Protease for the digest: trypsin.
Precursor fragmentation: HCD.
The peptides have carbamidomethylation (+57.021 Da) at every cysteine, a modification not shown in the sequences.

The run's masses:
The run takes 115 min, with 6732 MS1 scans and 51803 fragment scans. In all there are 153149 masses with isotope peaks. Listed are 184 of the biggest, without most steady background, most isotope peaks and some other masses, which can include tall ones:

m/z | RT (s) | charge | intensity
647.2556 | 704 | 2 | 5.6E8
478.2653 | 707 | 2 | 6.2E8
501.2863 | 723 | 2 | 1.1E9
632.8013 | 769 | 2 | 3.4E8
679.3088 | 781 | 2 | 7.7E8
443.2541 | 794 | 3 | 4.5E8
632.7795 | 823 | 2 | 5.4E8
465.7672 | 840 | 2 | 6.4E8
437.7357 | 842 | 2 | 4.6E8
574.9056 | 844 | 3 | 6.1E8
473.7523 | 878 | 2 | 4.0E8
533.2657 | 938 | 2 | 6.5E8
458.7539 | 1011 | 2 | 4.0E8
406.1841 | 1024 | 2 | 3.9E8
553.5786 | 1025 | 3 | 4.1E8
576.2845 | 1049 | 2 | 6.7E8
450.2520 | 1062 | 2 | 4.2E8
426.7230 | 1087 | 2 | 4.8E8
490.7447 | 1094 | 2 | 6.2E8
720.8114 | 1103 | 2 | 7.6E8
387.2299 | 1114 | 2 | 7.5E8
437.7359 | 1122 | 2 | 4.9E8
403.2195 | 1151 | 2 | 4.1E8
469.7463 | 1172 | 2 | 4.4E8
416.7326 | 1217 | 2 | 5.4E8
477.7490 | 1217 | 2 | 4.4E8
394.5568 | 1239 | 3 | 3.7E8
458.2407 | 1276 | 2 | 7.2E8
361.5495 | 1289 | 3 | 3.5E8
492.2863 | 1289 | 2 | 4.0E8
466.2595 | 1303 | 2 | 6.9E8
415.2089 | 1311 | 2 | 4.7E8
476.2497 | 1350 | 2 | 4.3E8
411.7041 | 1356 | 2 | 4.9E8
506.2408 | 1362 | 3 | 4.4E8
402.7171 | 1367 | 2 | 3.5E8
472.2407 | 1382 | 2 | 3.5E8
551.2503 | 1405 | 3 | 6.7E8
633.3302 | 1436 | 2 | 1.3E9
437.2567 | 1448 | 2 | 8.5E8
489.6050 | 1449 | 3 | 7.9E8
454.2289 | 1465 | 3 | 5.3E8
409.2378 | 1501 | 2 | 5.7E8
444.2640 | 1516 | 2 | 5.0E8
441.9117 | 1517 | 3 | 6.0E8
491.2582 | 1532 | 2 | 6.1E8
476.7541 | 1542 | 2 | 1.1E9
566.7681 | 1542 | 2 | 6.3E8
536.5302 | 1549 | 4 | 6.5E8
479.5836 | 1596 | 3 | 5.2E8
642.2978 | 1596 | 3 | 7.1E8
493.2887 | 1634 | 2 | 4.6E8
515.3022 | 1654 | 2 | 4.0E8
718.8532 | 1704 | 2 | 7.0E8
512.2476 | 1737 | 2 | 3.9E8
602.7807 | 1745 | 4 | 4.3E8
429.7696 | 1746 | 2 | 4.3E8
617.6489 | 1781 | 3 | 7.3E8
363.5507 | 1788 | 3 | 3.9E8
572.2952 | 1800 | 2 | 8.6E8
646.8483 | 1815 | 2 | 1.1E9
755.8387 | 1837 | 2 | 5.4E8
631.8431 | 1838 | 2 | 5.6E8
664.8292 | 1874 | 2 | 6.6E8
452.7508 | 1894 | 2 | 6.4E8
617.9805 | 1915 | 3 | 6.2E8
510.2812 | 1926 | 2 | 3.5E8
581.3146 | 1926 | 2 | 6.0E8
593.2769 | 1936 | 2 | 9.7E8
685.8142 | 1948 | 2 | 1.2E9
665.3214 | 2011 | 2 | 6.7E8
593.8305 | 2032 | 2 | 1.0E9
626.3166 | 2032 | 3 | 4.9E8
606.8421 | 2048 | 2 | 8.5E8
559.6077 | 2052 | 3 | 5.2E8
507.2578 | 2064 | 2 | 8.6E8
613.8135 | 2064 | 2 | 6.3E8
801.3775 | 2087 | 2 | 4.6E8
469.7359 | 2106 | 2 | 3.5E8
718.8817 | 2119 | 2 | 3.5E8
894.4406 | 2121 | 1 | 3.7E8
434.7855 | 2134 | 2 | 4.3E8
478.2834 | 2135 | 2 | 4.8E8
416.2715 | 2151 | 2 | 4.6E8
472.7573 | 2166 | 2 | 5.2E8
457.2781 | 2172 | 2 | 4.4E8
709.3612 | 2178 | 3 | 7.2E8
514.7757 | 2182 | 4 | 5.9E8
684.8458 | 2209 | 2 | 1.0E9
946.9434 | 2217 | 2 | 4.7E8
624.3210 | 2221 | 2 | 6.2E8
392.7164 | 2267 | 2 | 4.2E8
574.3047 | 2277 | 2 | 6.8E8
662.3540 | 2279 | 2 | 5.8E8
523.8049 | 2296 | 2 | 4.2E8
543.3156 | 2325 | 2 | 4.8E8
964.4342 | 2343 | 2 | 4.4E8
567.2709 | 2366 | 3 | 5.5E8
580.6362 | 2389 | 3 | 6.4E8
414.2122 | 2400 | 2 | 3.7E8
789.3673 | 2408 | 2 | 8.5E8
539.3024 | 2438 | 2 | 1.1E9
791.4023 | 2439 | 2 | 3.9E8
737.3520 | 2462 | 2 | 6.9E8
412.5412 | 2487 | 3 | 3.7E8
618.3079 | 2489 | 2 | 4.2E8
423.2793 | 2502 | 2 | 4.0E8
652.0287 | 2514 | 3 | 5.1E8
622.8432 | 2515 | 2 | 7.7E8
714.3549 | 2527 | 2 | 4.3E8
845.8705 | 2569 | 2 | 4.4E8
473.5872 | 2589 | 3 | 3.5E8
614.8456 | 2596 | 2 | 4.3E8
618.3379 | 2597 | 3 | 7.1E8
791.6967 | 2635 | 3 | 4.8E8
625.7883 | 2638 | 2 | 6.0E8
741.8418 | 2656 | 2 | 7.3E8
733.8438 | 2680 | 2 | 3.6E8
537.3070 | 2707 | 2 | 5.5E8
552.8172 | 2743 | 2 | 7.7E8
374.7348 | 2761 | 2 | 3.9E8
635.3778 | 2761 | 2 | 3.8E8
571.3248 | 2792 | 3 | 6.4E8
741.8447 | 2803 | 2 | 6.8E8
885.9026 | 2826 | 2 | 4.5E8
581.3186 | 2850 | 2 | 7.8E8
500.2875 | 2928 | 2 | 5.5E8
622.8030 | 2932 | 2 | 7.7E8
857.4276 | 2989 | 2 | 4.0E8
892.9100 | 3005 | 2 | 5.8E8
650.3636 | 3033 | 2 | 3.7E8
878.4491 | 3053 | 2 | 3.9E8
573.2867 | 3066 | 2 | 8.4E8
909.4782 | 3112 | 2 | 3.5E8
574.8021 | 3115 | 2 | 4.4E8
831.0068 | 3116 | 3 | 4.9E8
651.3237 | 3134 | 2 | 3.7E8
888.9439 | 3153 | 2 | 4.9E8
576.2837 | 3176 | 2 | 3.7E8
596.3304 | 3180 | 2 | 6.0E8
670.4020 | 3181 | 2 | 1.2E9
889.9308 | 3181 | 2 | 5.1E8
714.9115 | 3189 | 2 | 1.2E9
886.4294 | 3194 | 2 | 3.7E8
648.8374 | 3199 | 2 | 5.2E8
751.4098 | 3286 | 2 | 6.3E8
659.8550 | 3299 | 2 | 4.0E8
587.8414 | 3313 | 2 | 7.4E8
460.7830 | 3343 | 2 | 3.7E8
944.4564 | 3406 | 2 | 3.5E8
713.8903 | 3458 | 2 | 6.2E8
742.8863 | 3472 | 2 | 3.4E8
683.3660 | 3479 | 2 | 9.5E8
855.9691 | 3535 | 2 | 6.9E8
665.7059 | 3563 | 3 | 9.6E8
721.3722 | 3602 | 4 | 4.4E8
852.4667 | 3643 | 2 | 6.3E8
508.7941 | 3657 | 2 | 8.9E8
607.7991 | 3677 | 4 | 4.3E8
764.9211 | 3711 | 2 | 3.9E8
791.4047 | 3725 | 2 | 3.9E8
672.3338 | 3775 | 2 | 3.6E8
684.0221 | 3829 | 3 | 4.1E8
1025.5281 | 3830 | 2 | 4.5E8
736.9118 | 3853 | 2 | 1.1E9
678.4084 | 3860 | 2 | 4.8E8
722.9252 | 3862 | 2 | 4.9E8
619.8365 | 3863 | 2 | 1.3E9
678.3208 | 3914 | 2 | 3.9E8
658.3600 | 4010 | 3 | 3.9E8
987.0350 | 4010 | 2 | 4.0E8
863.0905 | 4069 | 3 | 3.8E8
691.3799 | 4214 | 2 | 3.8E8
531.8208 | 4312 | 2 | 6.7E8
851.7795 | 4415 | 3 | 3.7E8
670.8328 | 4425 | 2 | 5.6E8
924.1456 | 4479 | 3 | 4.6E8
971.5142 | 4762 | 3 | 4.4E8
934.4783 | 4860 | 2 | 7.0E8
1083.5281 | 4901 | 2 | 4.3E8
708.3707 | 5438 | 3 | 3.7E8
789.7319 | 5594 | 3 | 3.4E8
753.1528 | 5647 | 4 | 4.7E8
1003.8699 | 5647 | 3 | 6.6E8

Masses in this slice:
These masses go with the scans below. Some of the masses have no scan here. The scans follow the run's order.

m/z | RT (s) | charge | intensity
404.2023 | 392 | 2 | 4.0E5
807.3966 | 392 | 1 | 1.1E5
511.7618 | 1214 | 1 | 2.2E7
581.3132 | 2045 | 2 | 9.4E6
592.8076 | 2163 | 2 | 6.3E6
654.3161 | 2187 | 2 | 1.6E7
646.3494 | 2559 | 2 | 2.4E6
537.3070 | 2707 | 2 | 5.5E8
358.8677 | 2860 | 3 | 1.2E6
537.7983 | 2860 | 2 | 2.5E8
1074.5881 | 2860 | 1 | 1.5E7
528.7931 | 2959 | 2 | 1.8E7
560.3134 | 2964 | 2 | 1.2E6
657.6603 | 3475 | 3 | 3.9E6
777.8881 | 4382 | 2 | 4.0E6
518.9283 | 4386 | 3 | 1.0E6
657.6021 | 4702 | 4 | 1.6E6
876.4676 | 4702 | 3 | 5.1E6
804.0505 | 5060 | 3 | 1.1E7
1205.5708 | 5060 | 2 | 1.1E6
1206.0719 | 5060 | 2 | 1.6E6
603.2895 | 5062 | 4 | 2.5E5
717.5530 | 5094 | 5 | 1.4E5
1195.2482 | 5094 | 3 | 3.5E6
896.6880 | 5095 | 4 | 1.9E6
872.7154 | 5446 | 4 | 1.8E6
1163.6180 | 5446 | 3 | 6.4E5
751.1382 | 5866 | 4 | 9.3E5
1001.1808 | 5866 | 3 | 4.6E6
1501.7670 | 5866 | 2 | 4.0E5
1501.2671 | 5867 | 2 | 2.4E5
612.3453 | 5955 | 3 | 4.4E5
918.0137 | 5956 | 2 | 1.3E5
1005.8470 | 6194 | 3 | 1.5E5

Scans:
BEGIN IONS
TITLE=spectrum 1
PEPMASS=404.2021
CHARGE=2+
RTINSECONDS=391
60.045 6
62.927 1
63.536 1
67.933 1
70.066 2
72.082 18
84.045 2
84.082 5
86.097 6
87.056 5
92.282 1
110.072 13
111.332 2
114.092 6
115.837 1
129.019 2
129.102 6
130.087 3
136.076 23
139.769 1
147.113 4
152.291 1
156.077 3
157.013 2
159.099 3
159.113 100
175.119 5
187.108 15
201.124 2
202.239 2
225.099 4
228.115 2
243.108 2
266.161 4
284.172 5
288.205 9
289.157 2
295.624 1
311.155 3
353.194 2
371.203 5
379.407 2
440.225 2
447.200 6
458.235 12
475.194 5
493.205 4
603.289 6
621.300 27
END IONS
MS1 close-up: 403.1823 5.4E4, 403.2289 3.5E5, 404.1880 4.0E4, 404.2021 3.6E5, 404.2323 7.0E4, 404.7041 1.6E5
Marked peaks: 60.045 a1, 72.082 immonium V, 84.082 immonium K-17, 110.072 immonium H, 129.102 y1-18, 130.087 y1-17, 136.076 immonium Y, 147.113 y1, 159.113 a2, 187.108 b2, 225.099 internal-SH, 266.161 y2-18, 284.172 y2, 311.155 y5^2, 353.194 y3-18, 371.203 y3, 440.225 y4-18, 458.235 y4, 475.194 internal-YSSH, 603.289 y5-18, 621.300 y5
ID: SVYSSHK, probability 90%

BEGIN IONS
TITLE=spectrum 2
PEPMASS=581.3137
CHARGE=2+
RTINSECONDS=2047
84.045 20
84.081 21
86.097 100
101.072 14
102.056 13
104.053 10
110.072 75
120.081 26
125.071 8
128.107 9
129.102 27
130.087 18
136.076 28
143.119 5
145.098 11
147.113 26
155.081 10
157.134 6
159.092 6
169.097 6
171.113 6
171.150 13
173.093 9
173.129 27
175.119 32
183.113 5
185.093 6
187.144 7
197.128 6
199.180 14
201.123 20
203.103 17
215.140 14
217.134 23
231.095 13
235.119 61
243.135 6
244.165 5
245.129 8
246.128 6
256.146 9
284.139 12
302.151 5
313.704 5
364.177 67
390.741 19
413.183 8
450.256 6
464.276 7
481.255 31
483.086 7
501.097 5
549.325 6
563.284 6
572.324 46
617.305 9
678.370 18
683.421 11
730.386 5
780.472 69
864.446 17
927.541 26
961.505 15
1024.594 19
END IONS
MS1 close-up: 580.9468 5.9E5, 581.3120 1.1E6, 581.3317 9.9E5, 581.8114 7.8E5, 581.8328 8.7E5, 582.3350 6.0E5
Marked peaks: 84.045 immonium E-18, 84.081 immonium K-17, 102.056 immonium E, 129.102 y1-18, 130.087 y1-17, 147.113 y1, 159.092 immonium W, 173.129 a2, 183.113 b2-18, 201.123 b2, 450.256 y4, 481.255 y8^2, 549.325 y5, 678.370 y6, 864.446 y7, 961.505 y8
ID: VTPWEVTTTK, probability 99%

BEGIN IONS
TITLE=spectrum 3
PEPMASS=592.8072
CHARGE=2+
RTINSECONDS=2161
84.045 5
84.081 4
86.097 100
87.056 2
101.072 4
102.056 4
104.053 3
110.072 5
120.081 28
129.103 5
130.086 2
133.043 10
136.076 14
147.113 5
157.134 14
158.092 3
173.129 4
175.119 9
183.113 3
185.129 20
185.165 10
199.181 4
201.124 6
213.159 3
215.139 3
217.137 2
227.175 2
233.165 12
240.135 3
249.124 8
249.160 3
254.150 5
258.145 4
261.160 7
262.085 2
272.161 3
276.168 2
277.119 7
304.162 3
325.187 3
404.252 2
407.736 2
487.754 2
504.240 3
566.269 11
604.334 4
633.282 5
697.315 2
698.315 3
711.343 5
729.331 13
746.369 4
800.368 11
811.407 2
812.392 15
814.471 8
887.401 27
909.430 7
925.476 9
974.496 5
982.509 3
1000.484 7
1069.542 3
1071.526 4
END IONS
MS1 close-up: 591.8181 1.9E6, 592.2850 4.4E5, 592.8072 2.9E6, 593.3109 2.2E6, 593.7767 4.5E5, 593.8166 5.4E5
Marked peaks: 86.097 immonium L/I, 87.056 immonium N, 136.076 immonium Y, 157.134 a2, 158.092 y1-17, 173.129 internal-IS-28, 175.119 y1, 183.113 internal-IS-18, 185.129 b2, 201.124 internal-IS, 254.150 internal-AIS-18, 272.161 internal-AIS, 566.269 y5, 729.331 y6, 800.368 y7, 887.401 y8, 1000.484 y9, 1071.526 y10
ID: LAISAYGNYGR, probability 99%

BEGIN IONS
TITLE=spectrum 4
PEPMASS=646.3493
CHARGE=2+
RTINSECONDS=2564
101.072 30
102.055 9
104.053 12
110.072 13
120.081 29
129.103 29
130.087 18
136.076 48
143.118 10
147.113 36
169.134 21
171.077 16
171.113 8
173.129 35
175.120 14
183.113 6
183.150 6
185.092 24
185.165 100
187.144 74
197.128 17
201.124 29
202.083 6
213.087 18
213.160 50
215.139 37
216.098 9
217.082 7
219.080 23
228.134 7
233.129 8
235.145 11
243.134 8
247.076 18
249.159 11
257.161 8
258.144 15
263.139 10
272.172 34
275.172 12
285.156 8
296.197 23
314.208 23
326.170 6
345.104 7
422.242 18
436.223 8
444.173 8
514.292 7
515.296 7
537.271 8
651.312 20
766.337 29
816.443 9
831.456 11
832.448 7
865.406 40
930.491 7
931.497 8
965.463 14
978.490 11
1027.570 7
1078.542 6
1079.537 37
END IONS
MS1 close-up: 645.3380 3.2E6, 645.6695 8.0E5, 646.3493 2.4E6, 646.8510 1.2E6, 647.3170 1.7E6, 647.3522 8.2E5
Marked peaks: 101.072 immonium Q, 120.081 immonium F, 129.103 y1-18, 130.087 y1-17, 147.113 y1, 185.165 a2, 213.160 b2, 257.161 y2-18, 258.144 y2-17, 275.172 y2, 296.197 b3-18, 314.208 b3, 345.104 internal-DND, 422.242 y3, 444.173 internal-VDND, 537.271 y4, 651.312 y5, 766.337 y6, 865.406 y7, 978.490 y8, 1079.537 y9
ID: LVTLVDNDFQK, probability 99%

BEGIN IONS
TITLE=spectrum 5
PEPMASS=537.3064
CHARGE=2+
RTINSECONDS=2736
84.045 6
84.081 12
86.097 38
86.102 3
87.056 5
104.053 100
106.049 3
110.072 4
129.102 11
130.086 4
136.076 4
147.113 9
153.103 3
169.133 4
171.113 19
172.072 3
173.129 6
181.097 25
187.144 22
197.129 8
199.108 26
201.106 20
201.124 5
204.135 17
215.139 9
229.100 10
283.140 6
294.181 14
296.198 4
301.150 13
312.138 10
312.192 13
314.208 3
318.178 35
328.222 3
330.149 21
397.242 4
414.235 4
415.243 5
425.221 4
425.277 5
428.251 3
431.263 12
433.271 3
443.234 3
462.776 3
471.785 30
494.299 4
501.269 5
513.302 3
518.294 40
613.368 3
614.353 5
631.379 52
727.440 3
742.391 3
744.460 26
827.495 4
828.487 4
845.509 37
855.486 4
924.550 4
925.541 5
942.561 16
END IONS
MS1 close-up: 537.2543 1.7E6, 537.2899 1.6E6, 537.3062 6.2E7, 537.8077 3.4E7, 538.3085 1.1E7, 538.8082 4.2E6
Marked peaks: 84.081 immonium K-17, 86.097 immonium L/I, 87.056 immonium N, 104.053 immonium M, 129.102 y1-18, 130.086 y1-17, 147.113 y1, 171.113 internal-PT-28, 172.072 internal-NG, 173.129 internal-LS-28, 181.097 internal-PT-18, 187.144 internal-TI-28, 197.129 internal-TI-18, 199.108 internal-PT, 201.106 a2, 201.124 internal-LS, 204.135 y2, 215.139 internal-TI, 229.100 b2, 294.181 internal-PTI-18, 296.198 internal-ILS-18, 301.150 y3-17, 312.138 b3-18, 312.192 internal-PTI, 314.208 internal-ILS, 318.178 y3, 328.222 internal-TIL, 330.149 b3, 414.235 y4-17, 425.221 b4-18, 425.277 internal-PTIL, 428.251 internal-LSIN, 431.263 y4, 443.234 b4, 462.776 y9-18^2, 471.785 y9^2, 501.269 y5-17, 518.294 y5, 613.368 y6-18, 614.353 y6-17, 631.379 y6, 727.440 y7-17, 744.460 y7, 827.495 y8-18, 828.487 y8-17, 845.509 y8, 924.550 y9-18, 925.541 y9-17, 942.561 y9
ID: MPTILSINGK, probability 99%

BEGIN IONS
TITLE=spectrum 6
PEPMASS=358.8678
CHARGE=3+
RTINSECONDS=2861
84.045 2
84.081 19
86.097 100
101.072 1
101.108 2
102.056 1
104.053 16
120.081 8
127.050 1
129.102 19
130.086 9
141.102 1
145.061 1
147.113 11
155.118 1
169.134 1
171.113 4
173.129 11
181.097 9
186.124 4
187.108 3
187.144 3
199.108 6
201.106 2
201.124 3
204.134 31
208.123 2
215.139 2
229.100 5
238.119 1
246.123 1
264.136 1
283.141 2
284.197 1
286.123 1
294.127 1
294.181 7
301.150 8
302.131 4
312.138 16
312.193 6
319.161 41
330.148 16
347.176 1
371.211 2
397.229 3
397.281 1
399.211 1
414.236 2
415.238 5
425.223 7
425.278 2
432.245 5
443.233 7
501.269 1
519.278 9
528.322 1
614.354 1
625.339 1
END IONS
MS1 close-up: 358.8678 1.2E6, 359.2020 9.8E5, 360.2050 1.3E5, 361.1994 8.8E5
Relative to scan 5, the neutral mass is about 0.98 Da heavier. The peaks in common include scan 5's b2, b3, b4, y1 and y2. Moved by the same mass: scan 5's y3 to 319.161, y4 to 432.245, y5 to 519.278.
Marked peaks: 84.081 immonium K-17, 86.097 immonium L/I, 101.108 immonium K, 104.053 immonium M, 129.102 y1-18, 130.086 y1-17, 147.113 y1, 171.113 internal-PT-28, 173.129 internal-LS-28, 181.097 internal-PT-18, 186.124 y2-18, 187.108 y2-17, 187.144 internal-TI-28, 199.108 internal-PT, 201.106 a2, 201.124 internal-LS, 204.134 y2, 215.139 internal-TI, 229.100 b2, 294.181 internal-PTI-18, 301.150 y3-18, 302.131 y3-17, 312.138 b3-18, 312.193 internal-PTI, 319.161 y3, 330.148 b3, 414.236 y4-18, 415.238 y8-17^2, 425.223 b4-18, 425.278 internal-PTIL, 432.245 y4, 443.233 b4, 501.269 y5-18, 519.278 y5, 614.354 y6-18, 625.339 b6-18
ID: MPTILSIN(deam)GK, probability 99%

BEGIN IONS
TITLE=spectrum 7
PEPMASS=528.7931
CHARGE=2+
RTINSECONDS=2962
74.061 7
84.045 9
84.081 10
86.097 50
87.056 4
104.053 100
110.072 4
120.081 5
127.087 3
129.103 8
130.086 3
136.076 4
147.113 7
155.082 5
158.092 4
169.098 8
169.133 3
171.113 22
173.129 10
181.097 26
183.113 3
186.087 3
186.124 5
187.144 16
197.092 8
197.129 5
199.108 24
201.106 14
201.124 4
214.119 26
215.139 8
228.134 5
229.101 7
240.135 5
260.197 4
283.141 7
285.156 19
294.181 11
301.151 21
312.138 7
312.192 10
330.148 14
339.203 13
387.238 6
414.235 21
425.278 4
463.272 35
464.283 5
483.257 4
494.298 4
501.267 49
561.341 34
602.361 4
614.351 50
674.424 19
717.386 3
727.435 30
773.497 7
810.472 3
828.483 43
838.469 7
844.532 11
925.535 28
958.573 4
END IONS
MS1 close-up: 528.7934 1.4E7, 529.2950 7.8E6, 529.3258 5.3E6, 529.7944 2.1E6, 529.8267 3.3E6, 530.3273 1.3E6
Compared with scan 5, this peptide measures about 17.03 Da lighter. Shared peaks include scan 5's b2, b3 and y1. Shifted by that mass: that scan's y3 to 301.151, y4 to 414.235, y5 to 501.267, y6 to 614.351, y7 to 727.435.
Marked peaks: 74.061 immonium T, 84.081 immonium K-17, 86.097 immonium L/I, 104.053 immonium M, 129.103 y1-18, 130.086 y1-17, 147.113 y1, 171.113 internal-PT-28, 173.129 internal-LS-28, 181.097 internal-PT-18, 183.113 internal-LS-18, 186.124 y2-18, 187.144 internal-TI-28, 197.129 internal-TI-18, 199.108 internal-PT, 201.106 a2, 201.124 internal-LS, 215.139 internal-TI, 229.101 b2, 283.141 y3-18, 294.181 internal-PTI-18, 301.151 y3, 312.138 b3-18, 312.192 internal-PTI, 330.148 b3, 414.235 y4, 425.278 internal-PTIL, 463.272 y9^2, 483.257 y5-18, 501.267 y5, 614.351 y6, 727.435 y7, 810.472 y8-18, 828.483 y8, 925.535 y9
ID: MPTILSIN(-nh3)GK, probability 75%

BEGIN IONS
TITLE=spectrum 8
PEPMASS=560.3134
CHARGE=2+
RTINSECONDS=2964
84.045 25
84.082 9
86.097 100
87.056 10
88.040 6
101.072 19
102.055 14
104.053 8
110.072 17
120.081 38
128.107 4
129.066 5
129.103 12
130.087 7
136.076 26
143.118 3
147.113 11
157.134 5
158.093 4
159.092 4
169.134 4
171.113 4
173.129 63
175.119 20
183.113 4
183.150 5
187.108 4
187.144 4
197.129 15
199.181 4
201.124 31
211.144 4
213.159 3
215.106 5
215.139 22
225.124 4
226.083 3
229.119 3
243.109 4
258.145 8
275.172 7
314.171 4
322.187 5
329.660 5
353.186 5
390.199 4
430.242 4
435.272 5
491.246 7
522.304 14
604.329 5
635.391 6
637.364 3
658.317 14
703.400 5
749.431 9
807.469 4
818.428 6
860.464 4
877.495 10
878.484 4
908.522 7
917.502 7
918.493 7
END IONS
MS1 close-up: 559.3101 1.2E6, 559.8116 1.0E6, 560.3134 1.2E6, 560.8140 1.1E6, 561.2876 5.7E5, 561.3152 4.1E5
Marked peaks: 84.045 immonium E-18, 86.097 immonium L/I, 87.056 immonium N, 101.072 immonium Q, 102.055 a1, 120.081 immonium F, 158.093 y1-17, 175.119 y1, 215.139 a2, 225.124 b2-18, 322.187 y2, 353.186 b3-18, 430.242 y7-18^2, 435.272 y3, 522.304 y4, 635.391 y5, 749.431 y6, 860.464 y7-17, 877.495 y7
ID: EIQNLSLFR, probability 99%

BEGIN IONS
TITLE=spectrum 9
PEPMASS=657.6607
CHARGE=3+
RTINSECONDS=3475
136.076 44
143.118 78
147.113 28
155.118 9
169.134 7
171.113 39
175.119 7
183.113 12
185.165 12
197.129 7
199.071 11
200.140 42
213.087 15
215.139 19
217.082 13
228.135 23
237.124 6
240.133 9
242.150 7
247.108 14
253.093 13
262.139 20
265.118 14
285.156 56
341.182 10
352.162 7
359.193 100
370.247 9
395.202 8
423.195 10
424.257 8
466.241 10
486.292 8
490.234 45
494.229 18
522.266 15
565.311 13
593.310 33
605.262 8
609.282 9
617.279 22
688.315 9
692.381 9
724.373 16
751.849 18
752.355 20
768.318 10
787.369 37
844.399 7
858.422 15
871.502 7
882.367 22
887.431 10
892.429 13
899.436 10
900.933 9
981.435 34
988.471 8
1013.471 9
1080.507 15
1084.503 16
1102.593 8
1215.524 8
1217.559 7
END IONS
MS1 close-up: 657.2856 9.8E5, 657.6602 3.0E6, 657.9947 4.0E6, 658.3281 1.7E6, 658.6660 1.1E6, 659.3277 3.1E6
Marked peaks: 136.076 immonium Y, 143.118 a2, 147.113 y1, 171.113 b2, 200.140 internal-LN-28, 213.087 internal-PD, 228.135 internal-LN, 242.150 internal-IAG, 253.093 internal-DH, 262.139 y2, 285.156 b3, 341.182 y3-18, 352.162 internal-DHV, 359.193 y3, 490.234 y4, 605.262 y5, 609.282 y10^2, 751.849 y13^2, 752.355 y13^2 iso1, 768.318 y6, 787.369 y14^2, 882.367 y7, 900.933 y16^2, 981.435 y8, 1080.507 y9, 1217.559 y10
ID: GLNIAGLDHVVNYDMPDK, probability 99%

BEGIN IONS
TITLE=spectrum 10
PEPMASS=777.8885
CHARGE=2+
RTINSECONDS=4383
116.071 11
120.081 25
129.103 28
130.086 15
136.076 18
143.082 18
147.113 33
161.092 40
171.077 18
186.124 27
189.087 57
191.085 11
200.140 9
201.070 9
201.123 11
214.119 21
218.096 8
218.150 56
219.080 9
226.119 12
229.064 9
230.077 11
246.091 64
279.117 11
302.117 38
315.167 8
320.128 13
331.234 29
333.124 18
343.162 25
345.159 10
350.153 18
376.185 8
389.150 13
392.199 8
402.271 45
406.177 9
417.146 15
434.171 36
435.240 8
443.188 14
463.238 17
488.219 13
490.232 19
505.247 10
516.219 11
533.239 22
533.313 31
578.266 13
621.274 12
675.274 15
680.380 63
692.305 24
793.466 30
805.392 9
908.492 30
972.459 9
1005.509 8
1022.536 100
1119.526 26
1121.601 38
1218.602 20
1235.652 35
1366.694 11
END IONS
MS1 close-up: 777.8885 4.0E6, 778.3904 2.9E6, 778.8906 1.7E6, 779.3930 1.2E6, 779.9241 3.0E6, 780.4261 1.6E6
Marked peaks: 120.081 immonium F, 129.103 y1-18, 130.086 y1-17, 147.113 y1, 161.092 a2, 171.077 b2-18, 186.124 internal-NV-28, 189.087 b2, 191.085 internal-SM-28, 200.140 y2-18, 201.070 internal-SM-18, 201.123 y2-17, 214.119 internal-NV, 218.096 internal-MN-28, 218.150 y2, 219.080 internal-SM, 230.077 internal-ND, 246.091 internal-MN, 279.117 internal-FM, 302.117 b3-18, 320.128 b3, 331.234 y3, 333.124 internal-SMN, 343.162 internal-NDI, 345.159 internal-MNV, 350.153 internal-FMA, 376.185 internal-DIF, 392.199 internal-IFM, 402.271 y4, 406.177 a4, 417.146 b4-17, 434.171 b4, 443.188 internal-NVND, 463.238 internal-IFMA, 490.232 internal-NDIF, 505.247 a5, 533.239 b5, 533.313 y5, 680.380 y6, 793.466 y7, 908.492 y8, 1005.509 y9-17, 1022.536 y9, 1121.601 y10, 1235.652 y11, 1366.694 y12
ID: TSMNVNDIFMAIAK, probability 99%

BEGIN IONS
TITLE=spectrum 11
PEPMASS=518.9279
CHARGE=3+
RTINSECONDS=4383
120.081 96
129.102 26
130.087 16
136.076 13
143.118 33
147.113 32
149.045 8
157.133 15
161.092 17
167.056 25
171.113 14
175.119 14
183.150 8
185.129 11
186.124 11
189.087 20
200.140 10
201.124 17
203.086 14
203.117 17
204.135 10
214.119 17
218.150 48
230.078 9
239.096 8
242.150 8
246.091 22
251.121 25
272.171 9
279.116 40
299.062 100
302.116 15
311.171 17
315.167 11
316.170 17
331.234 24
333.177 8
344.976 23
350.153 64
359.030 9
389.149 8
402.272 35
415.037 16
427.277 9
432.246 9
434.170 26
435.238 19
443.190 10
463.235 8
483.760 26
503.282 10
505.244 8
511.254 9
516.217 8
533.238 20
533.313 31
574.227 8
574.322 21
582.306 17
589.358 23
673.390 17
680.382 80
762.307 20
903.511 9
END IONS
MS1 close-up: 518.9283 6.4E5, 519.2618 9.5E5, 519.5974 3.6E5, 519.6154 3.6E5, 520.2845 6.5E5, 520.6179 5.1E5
The same neutral mass as scan 10, in a different charge state and at about the same time. Shared peaks include that scan's b4, b5, y1, y2, y3, y4, y5 and y6.
Marked peaks: 120.081 immonium F, 129.102 y1-18, 130.087 y1-17, 147.113 y1, 161.092 a2, 189.087 b2, 200.140 y2-18, 201.124 y2-17, 218.150 y2, 302.116 b3-18, 316.170 internal-MAI, 331.234 y3, 350.153 internal-FMA, 402.272 y4, 434.170 b4, 443.190 internal-NVND, 463.235 internal-IFMA, 505.244 a5, 516.217 b5-17, 533.238 b5, 533.313 y5, 680.382 y6, 762.307 b7
ID: TSMNVNDIFMAIAK, probability 99%

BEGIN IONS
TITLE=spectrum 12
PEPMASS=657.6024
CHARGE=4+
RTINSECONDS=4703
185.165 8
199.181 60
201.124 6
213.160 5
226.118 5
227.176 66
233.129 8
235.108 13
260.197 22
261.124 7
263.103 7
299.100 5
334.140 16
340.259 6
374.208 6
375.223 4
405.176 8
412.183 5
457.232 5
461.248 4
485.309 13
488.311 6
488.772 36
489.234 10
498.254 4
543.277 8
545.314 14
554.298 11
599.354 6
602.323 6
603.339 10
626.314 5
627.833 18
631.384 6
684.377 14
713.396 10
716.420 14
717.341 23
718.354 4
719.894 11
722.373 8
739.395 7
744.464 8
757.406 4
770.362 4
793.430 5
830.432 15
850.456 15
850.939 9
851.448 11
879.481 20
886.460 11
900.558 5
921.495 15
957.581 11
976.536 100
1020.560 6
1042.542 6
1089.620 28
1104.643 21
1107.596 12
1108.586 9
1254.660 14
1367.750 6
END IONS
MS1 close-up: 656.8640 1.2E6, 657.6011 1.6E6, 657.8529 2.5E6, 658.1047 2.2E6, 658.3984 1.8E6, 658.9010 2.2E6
Marked peaks: 199.181 a2, 201.124 internal-SL, 226.118 internal-PQ, 227.176 b2, 235.108 internal-FS, 260.197 y2, 263.103 internal-DF, 334.140 internal-ADF, 405.176 internal-ADFA, 461.248 y8^2, 485.309 y4, 543.277 b5, 554.298 y10^2, 599.354 y5, 627.833 y11^2, 684.377 y12^2, 713.396 y6, 719.894 y13^2, 739.395 b7-18, 757.406 b7, 793.430 y14^2, 850.456 y7, 850.939 y15^2, 851.448 y15^2 iso1, 886.460 y16^2, 921.495 y8, 1020.560 y9, 1042.542 b10, 1107.596 y10, 1254.660 y11, 1367.750 y12
ID: ILDNSLTVADFAIFSVAHNNPQLK, probability 99%
Apparently also in the isolation window: LILPYLDLDIK, 2+, precursor 658.40. Ions: 340.259 b3, 375.223 y3, 488.311 y4, 603.339 y5, 716.420 y6, 879.481 y7, 976.536 y8, 1089.620 y9

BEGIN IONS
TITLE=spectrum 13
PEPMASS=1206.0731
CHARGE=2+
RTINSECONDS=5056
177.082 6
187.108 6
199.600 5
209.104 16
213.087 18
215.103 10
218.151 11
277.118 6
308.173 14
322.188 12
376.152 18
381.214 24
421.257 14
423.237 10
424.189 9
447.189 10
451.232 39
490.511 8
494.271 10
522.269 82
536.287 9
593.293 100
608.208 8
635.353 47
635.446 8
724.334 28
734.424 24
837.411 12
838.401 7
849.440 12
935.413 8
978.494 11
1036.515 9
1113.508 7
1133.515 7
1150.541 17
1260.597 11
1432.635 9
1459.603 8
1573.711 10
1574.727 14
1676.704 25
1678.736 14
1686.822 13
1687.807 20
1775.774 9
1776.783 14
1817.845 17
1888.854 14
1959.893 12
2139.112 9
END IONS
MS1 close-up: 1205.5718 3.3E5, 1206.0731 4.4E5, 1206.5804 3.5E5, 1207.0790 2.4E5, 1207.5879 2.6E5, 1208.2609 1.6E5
Marked peaks: 187.108 a2, 209.104 internal-HA, 213.087 internal-PD, 215.103 b2, 218.151 y2, 277.118 internal-FE, 308.173 internal-VHA, 322.188 internal-HAL, 376.152 internal-PDY, 381.214 y3, 421.257 internal-VHAL, 423.237 a4, 424.189 internal-FFE, 447.189 internal-PDYA, 451.232 b4, 494.271 a5, 522.269 b5, 593.293 y5, 635.353 b6, 724.334 y6, 734.424 b7, 837.411 y7, 849.440 b8, 978.494 b9, 1113.508 y9, 1150.541 b11, 1260.597 y10, 1432.635 y12, 1573.711 b14, 1574.727 b14 iso1, 1676.704 y14, 1686.822 b15, 1775.774 y15, 1776.783 y15 iso1, 1817.845 b16, 1888.854 y16, 1959.893 y17
ID: DVVHALVDEGDFFEIMPDYAK selected as M+1, probability 99%

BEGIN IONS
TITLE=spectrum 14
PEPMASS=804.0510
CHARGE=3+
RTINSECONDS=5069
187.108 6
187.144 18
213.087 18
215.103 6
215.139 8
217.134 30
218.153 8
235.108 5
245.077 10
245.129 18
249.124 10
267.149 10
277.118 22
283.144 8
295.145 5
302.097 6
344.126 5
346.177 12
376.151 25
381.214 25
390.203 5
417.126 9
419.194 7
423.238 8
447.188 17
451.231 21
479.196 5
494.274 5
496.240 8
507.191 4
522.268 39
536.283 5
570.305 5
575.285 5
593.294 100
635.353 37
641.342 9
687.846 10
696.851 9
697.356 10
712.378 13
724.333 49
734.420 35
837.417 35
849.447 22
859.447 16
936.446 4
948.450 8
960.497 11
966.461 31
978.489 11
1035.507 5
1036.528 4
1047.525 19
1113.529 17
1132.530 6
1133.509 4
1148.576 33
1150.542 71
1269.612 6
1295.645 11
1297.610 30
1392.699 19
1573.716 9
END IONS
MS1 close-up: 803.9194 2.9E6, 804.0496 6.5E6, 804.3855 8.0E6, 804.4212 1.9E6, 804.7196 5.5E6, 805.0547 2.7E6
Marked peaks: 187.108 a2, 213.087 internal-PD, 215.103 b2, 218.153 y2, 235.108 internal-YA, 245.077 internal-DE, 249.124 internal-FE-28, 267.149 internal-FF-28, 277.118 internal-FE, 295.145 internal-FF, 302.097 internal-DEG, 344.126 internal-MPD, 376.151 internal-PDY, 381.214 y3, 390.203 internal-FEI, 417.126 internal-DEGD, 447.188 internal-PDYA, 451.231 b4, 494.274 a5, 496.240 y4, 507.191 internal-MPDY, 522.268 b5, 575.285 y5-18, 593.294 y5, 635.353 b6, 724.333 y6, 734.420 b7, 837.417 y7, 849.447 b8, 948.450 y8-18, 966.461 y8, 978.489 b9, 1035.507 b10, 1113.529 y9, 1150.542 b11, 1269.612 a12, 1297.610 b12, 1573.716 b14
ID: DVVHALVDEGDFFEIMPDYAK, probability 99%
Apparently also in the isolation window: TIPFTSTFAAFFTR, 2+, precursor 803.92. Ions: 215.139 b2, 423.238 y3, 570.305 y4, 641.342 y5, 712.378 y6, 859.447 y7, 960.497 y8, 1047.525 y9, 1148.576 y10, 1295.645 y11, 1392.699 y12

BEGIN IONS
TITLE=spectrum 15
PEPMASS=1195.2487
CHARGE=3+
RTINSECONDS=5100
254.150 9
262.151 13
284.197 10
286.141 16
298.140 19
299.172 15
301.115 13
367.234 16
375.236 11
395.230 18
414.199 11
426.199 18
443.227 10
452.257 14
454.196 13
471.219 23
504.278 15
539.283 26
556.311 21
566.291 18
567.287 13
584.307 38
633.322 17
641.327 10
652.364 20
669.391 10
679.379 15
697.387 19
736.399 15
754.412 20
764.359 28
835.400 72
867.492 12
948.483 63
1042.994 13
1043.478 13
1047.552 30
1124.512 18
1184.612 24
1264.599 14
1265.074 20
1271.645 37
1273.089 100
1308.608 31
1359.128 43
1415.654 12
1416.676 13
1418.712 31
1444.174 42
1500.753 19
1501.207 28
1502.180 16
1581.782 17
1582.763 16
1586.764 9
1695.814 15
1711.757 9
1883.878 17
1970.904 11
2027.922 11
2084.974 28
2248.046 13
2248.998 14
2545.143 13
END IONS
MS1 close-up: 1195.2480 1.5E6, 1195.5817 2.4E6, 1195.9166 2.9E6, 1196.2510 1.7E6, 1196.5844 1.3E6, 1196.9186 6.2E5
Marked peaks: 262.151 y2, 284.197 internal-GLL, 286.141 b3, 298.140 internal-PAE, 299.172 internal-QGL, 301.115 internal-GDQ, 375.236 y3, 414.199 b4, 443.227 a5, 454.196 b5-17, 471.219 b5, 504.278 y4, 556.311 a6, 566.291 b6-18, 584.307 b6, 633.322 y5, 669.391 a7, 679.379 b7-18, 697.387 b7, 736.399 b8-18, 754.412 b8, 764.359 y6, 835.400 y7, 867.492 b9, 948.483 y8, 1042.994 y19^2, 1047.552 y9, 1124.512 y20^2, 1184.612 y10, 1271.645 y11, 1273.089 y23^2, 1308.608 y24^2, 1359.128 y25^2, 1415.654 y26^2, 1418.712 y12, 1444.174 y27^2, 1581.782 y13, 1695.814 y14, 1883.878 y16, 1970.904 y17, 2027.922 y18, 2084.974 y19, 2248.046 y20, 2545.143 y23
ID: LGDQGLLGITAPAEYGGSGMNYFSHVIAMEELSR, probability 99%

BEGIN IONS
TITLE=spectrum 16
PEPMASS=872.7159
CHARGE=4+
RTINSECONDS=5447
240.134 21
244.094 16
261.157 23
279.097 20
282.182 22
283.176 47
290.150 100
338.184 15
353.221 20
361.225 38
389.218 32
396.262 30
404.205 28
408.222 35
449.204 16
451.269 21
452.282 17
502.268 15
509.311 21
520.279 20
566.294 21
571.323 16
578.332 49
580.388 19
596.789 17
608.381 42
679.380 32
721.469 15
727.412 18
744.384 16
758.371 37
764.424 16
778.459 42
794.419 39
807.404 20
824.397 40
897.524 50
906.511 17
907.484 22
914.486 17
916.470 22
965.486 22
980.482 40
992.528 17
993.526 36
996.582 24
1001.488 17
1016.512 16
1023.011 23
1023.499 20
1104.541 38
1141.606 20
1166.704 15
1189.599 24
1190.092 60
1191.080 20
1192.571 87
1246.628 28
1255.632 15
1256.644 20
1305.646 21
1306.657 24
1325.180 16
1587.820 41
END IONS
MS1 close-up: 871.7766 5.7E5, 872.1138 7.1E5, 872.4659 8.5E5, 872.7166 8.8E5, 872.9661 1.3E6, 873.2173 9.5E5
Marked peaks: 244.094 internal-NE, 261.157 y2, 279.097 internal-YD, 282.182 internal-PLA, 283.176 internal-PGK, 290.150 b3, 361.225 a4, 389.218 b4, 396.262 internal-PGKL, 408.222 y3, 449.204 internal-GIYD, 509.311 internal-PLAGLG, 578.332 y5, 596.789 y11^2, 727.412 b8, 794.419 y15^2, 824.397 y7, 897.524 b10, 965.486 y18^2, 980.482 y9, 996.582 b11, 1023.011 y19^2, 1104.541 y20^2, 1166.704 b13, 1189.599 y22^2, 1190.092 y22^2 iso1, 1192.571 y11, 1305.646 y12, 1306.657 y12 iso1, 1587.820 y15
ID: FAAVPLAGLGVIGIYDVNEPGKLPDGVMDGIFNK selected as M+1, probability 98%

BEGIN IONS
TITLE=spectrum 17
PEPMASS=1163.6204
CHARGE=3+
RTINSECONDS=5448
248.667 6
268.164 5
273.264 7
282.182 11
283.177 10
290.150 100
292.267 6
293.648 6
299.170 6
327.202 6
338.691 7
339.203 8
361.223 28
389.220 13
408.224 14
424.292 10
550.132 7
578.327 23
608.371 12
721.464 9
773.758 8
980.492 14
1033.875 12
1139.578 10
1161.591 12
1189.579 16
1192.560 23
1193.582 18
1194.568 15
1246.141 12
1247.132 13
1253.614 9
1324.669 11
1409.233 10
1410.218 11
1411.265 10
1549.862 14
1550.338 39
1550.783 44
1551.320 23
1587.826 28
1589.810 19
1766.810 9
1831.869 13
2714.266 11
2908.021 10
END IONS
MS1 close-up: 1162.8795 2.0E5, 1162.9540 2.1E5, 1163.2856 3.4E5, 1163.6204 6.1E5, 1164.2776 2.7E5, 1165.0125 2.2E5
Marked peaks: 268.164 internal-AVP, 282.182 internal-PLA, 283.177 internal-PGK, 290.150 b3, 299.170 internal-AGLG, 327.202 internal-GLGV, 339.203 internal-AAVP, 361.223 a4, 389.220 b4, 408.224 y3, 578.327 y5, 980.492 y9, 1189.579 y22^2, 1192.560 y11, 1246.141 y23^2, 1409.233 y27^2, 1587.826 y15
ID: FAAVPLAGLGVIGIYDVNEPGKLPDGVMDGIFNK selected as M+2, probability 90%

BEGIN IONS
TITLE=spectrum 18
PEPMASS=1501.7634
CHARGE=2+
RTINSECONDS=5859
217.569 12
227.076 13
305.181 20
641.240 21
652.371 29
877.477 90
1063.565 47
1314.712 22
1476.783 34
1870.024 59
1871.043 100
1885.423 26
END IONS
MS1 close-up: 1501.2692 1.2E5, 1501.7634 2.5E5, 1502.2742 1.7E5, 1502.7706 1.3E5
Marked peaks: 305.181 y3, 641.240 b6-17, 652.371 y6, 877.477 y8, 1063.565 y9, 1870.024 y17, 1871.043 y17 iso1
ID: QAIDDDSSQTAPILAGLLEWPQALYASK selected as M+1, probability 55%

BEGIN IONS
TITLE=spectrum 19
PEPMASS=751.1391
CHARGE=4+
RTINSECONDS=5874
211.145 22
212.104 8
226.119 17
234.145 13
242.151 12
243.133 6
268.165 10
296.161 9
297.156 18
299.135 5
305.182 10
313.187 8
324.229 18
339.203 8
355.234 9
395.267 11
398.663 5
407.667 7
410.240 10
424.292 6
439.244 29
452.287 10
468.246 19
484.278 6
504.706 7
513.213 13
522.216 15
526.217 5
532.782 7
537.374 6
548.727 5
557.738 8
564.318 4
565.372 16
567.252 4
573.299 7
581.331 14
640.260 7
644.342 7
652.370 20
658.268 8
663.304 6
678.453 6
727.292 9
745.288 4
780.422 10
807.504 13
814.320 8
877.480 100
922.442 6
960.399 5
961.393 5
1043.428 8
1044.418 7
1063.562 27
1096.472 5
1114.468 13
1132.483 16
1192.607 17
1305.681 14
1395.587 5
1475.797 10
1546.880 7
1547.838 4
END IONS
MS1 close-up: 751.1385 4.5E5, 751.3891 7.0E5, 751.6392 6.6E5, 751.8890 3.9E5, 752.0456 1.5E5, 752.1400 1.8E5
Marked peaks: 211.145 internal-PI, 226.119 internal-PQ, 234.145 y2, 242.151 internal-LAG, 243.133 internal-LE, 296.161 b3-17, 297.156 internal-PQA, 305.182 y3, 313.187 b3, 324.229 internal-PIL, 355.234 internal-ILAG, 395.267 internal-APIL, 410.240 internal-PQAL, 439.244 y8^2, 452.287 internal-PILAG, 468.246 y4, 526.217 b5-17, 565.372 internal-PILAGL, 581.331 y5, 640.260 b6-18, 644.342 y11-18^2, 652.370 y6, 658.268 b6, 727.292 b7-18, 745.288 b7, 780.422 y7, 814.320 b8-18, 877.480 y8, 960.399 b9, 1043.428 b10-18, 1044.418 b10-17, 1063.562 y9, 1114.468 b11-18, 1132.483 b11, 1192.607 y10, 1305.681 y11, 1475.797 y13
ID: QAIDDDSSQTAPILAGLLEWPQALYASK, probability 99%

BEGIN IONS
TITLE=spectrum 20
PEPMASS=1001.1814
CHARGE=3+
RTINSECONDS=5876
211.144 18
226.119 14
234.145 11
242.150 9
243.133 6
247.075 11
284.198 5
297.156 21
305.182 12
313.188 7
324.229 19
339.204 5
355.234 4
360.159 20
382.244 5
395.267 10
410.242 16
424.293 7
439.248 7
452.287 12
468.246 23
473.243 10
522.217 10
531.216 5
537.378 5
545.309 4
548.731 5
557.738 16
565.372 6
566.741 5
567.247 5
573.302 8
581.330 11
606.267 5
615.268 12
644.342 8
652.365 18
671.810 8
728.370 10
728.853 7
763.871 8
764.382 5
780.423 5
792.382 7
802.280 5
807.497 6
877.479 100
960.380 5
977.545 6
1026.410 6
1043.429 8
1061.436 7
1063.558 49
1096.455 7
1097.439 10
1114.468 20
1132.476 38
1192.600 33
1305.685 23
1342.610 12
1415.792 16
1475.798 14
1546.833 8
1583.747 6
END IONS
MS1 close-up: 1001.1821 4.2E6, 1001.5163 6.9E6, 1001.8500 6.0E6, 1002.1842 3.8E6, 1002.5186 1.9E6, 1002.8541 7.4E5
The same neutral mass as scan 19, at another charge and at about the same time. Recurring here: that scan's y6, y7, y8, y8^2, y9, y10, y11 and y13.
Marked peaks: 211.144 internal-PI, 226.119 internal-PQ, 234.145 y2, 242.150 internal-LAG, 243.133 internal-LE, 284.198 internal-GLL, 297.156 internal-PQA, 305.182 y3, 313.188 b3, 324.229 internal-PIL, 355.234 internal-ILAG, 395.267 internal-APIL, 410.242 internal-PQAL, 439.248 y8^2, 452.287 internal-PILAG, 468.246 y4, 565.372 internal-PILAGL, 573.302 internal-PQALY, 581.330 y5, 644.342 y11-18^2, 652.365 y6, 780.423 y7, 877.479 y8, 1043.429 b10-18, 1061.436 b10, 1063.558 y9, 1114.468 b11-18, 1132.476 b11, 1192.600 y10, 1305.685 y11, 1342.610 b13, 1475.798 y13, 1546.833 y14, 1583.747 b16
ID: QAIDDDSSQTAPILAGLLEWPQALYASK, probability 98%
Apparently also in the isolation window: DMIILPELVGGVIGIYNGK, 2+, precursor 1001.06. Ions: 247.075 b2, 360.159 b3, 473.243 b4, 977.545 y10, 1415.792 y14

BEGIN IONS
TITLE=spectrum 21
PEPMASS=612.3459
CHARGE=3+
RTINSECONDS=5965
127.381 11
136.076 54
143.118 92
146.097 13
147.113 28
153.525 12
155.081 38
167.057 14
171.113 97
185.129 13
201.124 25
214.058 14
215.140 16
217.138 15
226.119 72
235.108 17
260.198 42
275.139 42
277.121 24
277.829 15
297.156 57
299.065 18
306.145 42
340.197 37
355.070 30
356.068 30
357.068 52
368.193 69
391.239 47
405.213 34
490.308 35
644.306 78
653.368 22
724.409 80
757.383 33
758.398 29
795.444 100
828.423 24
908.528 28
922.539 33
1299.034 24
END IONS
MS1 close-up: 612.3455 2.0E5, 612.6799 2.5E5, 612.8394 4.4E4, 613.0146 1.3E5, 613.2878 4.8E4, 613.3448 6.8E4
Marked peaks: 136.076 immonium Y, 143.118 a2, 147.113 y1, 155.081 internal-PG, 171.113 b2, 185.129 internal-IA, 226.119 internal-PGA, 235.108 internal-AY, 260.198 y2, 277.121 internal-FE, 297.156 internal-PGAA, 306.145 internal-AAY, 368.193 internal-PGAAA, 391.239 y3, 405.213 internal-AAYV, 490.308 y4, 653.368 y5, 724.409 y6, 795.444 y7, 908.528 y8
ID: AVLPGAAAFEIAAYVMLK, probability 99%

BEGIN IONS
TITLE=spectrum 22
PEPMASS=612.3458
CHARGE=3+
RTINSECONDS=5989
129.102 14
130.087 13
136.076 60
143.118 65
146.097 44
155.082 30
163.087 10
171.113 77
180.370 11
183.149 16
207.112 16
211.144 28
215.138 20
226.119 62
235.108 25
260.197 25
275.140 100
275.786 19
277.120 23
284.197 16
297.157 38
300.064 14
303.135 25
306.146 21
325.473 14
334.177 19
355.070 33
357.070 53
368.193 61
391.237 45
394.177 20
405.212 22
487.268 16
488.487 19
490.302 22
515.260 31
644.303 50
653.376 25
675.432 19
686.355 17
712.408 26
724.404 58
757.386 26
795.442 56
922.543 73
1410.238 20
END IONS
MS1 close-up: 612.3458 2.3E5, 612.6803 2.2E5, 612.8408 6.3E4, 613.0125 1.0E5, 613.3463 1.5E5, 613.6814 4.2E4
Same precursor as scan 21 and at about the same time. Recurring here: scan 21's b2, y2, y3, y4, y5, y6 and y7.
Marked peaks: 129.102 y1-18, 130.087 y1-17, 136.076 immonium Y, 143.118 a2, 171.113 b2, 226.119 internal-PGA, 260.197 y2, 284.197 b3, 297.157 internal-PGAA, 306.146 internal-AAY, 334.177 internal-AYV, 368.193 internal-PGAAA, 391.237 y3, 394.177 internal-YVM, 405.212 internal-AAYV, 490.302 y4, 515.260 internal-PGAAAF, 653.376 y5, 724.404 y6, 795.442 y7
ID: AVLPGAAAFEIAAYVMLK, probability 90%

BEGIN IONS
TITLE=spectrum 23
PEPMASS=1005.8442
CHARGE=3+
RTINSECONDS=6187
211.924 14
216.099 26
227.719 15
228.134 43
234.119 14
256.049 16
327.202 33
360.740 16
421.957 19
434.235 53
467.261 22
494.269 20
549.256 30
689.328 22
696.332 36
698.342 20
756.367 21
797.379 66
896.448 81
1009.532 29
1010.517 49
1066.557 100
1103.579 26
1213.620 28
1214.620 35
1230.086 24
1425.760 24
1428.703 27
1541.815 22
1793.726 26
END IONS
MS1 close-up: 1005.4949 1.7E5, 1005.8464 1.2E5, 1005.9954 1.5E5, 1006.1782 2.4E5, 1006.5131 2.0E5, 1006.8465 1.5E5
Marked peaks: 216.099 internal-TN, 228.134 b2, 327.202 b3, 434.235 y4, 467.261 b5-18, 696.332 y6, 797.379 y7, 896.448 y8, 1009.532 y9, 1066.557 y10, 1213.620 y11, 1214.620 y11 iso1, 1428.703 y13
ID: NIVSAVTNNMPLWFTNFGLVTFDTTGR, probability 90%

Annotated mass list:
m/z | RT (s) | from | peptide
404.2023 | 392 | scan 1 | SVYSSHK
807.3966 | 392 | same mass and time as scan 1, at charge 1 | SVYSSHK
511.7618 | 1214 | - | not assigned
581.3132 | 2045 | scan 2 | VTPWEVTTTK
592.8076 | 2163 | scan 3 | LAISAYGNYGR
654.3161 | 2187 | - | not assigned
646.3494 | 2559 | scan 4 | LVTLVDNDFQK
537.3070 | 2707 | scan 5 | MPTILSINGK
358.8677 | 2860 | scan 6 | MPTILSIN(deam)GK
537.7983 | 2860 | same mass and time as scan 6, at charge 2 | MPTILSIN(deam)GK
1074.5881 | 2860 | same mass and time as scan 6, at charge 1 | MPTILSIN(deam)GK
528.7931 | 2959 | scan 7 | MPTILSIN(-nh3)GK (uncertain)
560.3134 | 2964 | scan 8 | EIQNLSLFR
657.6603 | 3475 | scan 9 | GLNIAGLDHVVNYDMPDK
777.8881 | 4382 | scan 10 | TSMNVNDIFMAIAK
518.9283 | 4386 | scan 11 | TSMNVNDIFMAIAK
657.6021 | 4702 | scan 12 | ILDNSLTVADFAIFSVAHNNPQLK
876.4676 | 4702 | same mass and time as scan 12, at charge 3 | ILDNSLTVADFAIFSVAHNNPQLK
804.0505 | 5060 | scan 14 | DVVHALVDEGDFFEIMPDYAK
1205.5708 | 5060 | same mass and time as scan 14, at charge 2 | DVVHALVDEGDFFEIMPDYAK
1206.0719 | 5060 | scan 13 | DVVHALVDEGDFFEIMPDYAK selected as M+1
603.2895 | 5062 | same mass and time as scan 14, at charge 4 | DVVHALVDEGDFFEIMPDYAK
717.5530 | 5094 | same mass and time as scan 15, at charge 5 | LGDQGLLGITAPAEYGGSGMNYFSHVIAMEELSR
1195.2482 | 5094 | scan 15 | LGDQGLLGITAPAEYGGSGMNYFSHVIAMEELSR
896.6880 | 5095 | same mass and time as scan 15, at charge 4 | LGDQGLLGITAPAEYGGSGMNYFSHVIAMEELSR
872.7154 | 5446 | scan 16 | FAAVPLAGLGVIGIYDVNEPGKLPDGVMDGIFNK selected as M+1
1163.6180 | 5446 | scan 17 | FAAVPLAGLGVIGIYDVNEPGKLPDGVMDGIFNK selected as M+2
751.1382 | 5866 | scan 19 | QAIDDDSSQTAPILAGLLEWPQALYASK
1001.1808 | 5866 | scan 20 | QAIDDDSSQTAPILAGLLEWPQALYASK
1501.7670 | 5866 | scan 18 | QAIDDDSSQTAPILAGLLEWPQALYASK selected as M+1 (uncertain)
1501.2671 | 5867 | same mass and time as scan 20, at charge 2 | QAIDDDSSQTAPILAGLLEWPQALYASK
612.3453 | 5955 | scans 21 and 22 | AVLPGAAAFEIAAYVMLK
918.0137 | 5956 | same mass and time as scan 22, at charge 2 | AVLPGAAAFEIAAYVMLK
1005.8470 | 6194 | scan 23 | NIVSAVTNNMPLWFTNFGLVTFDTTGR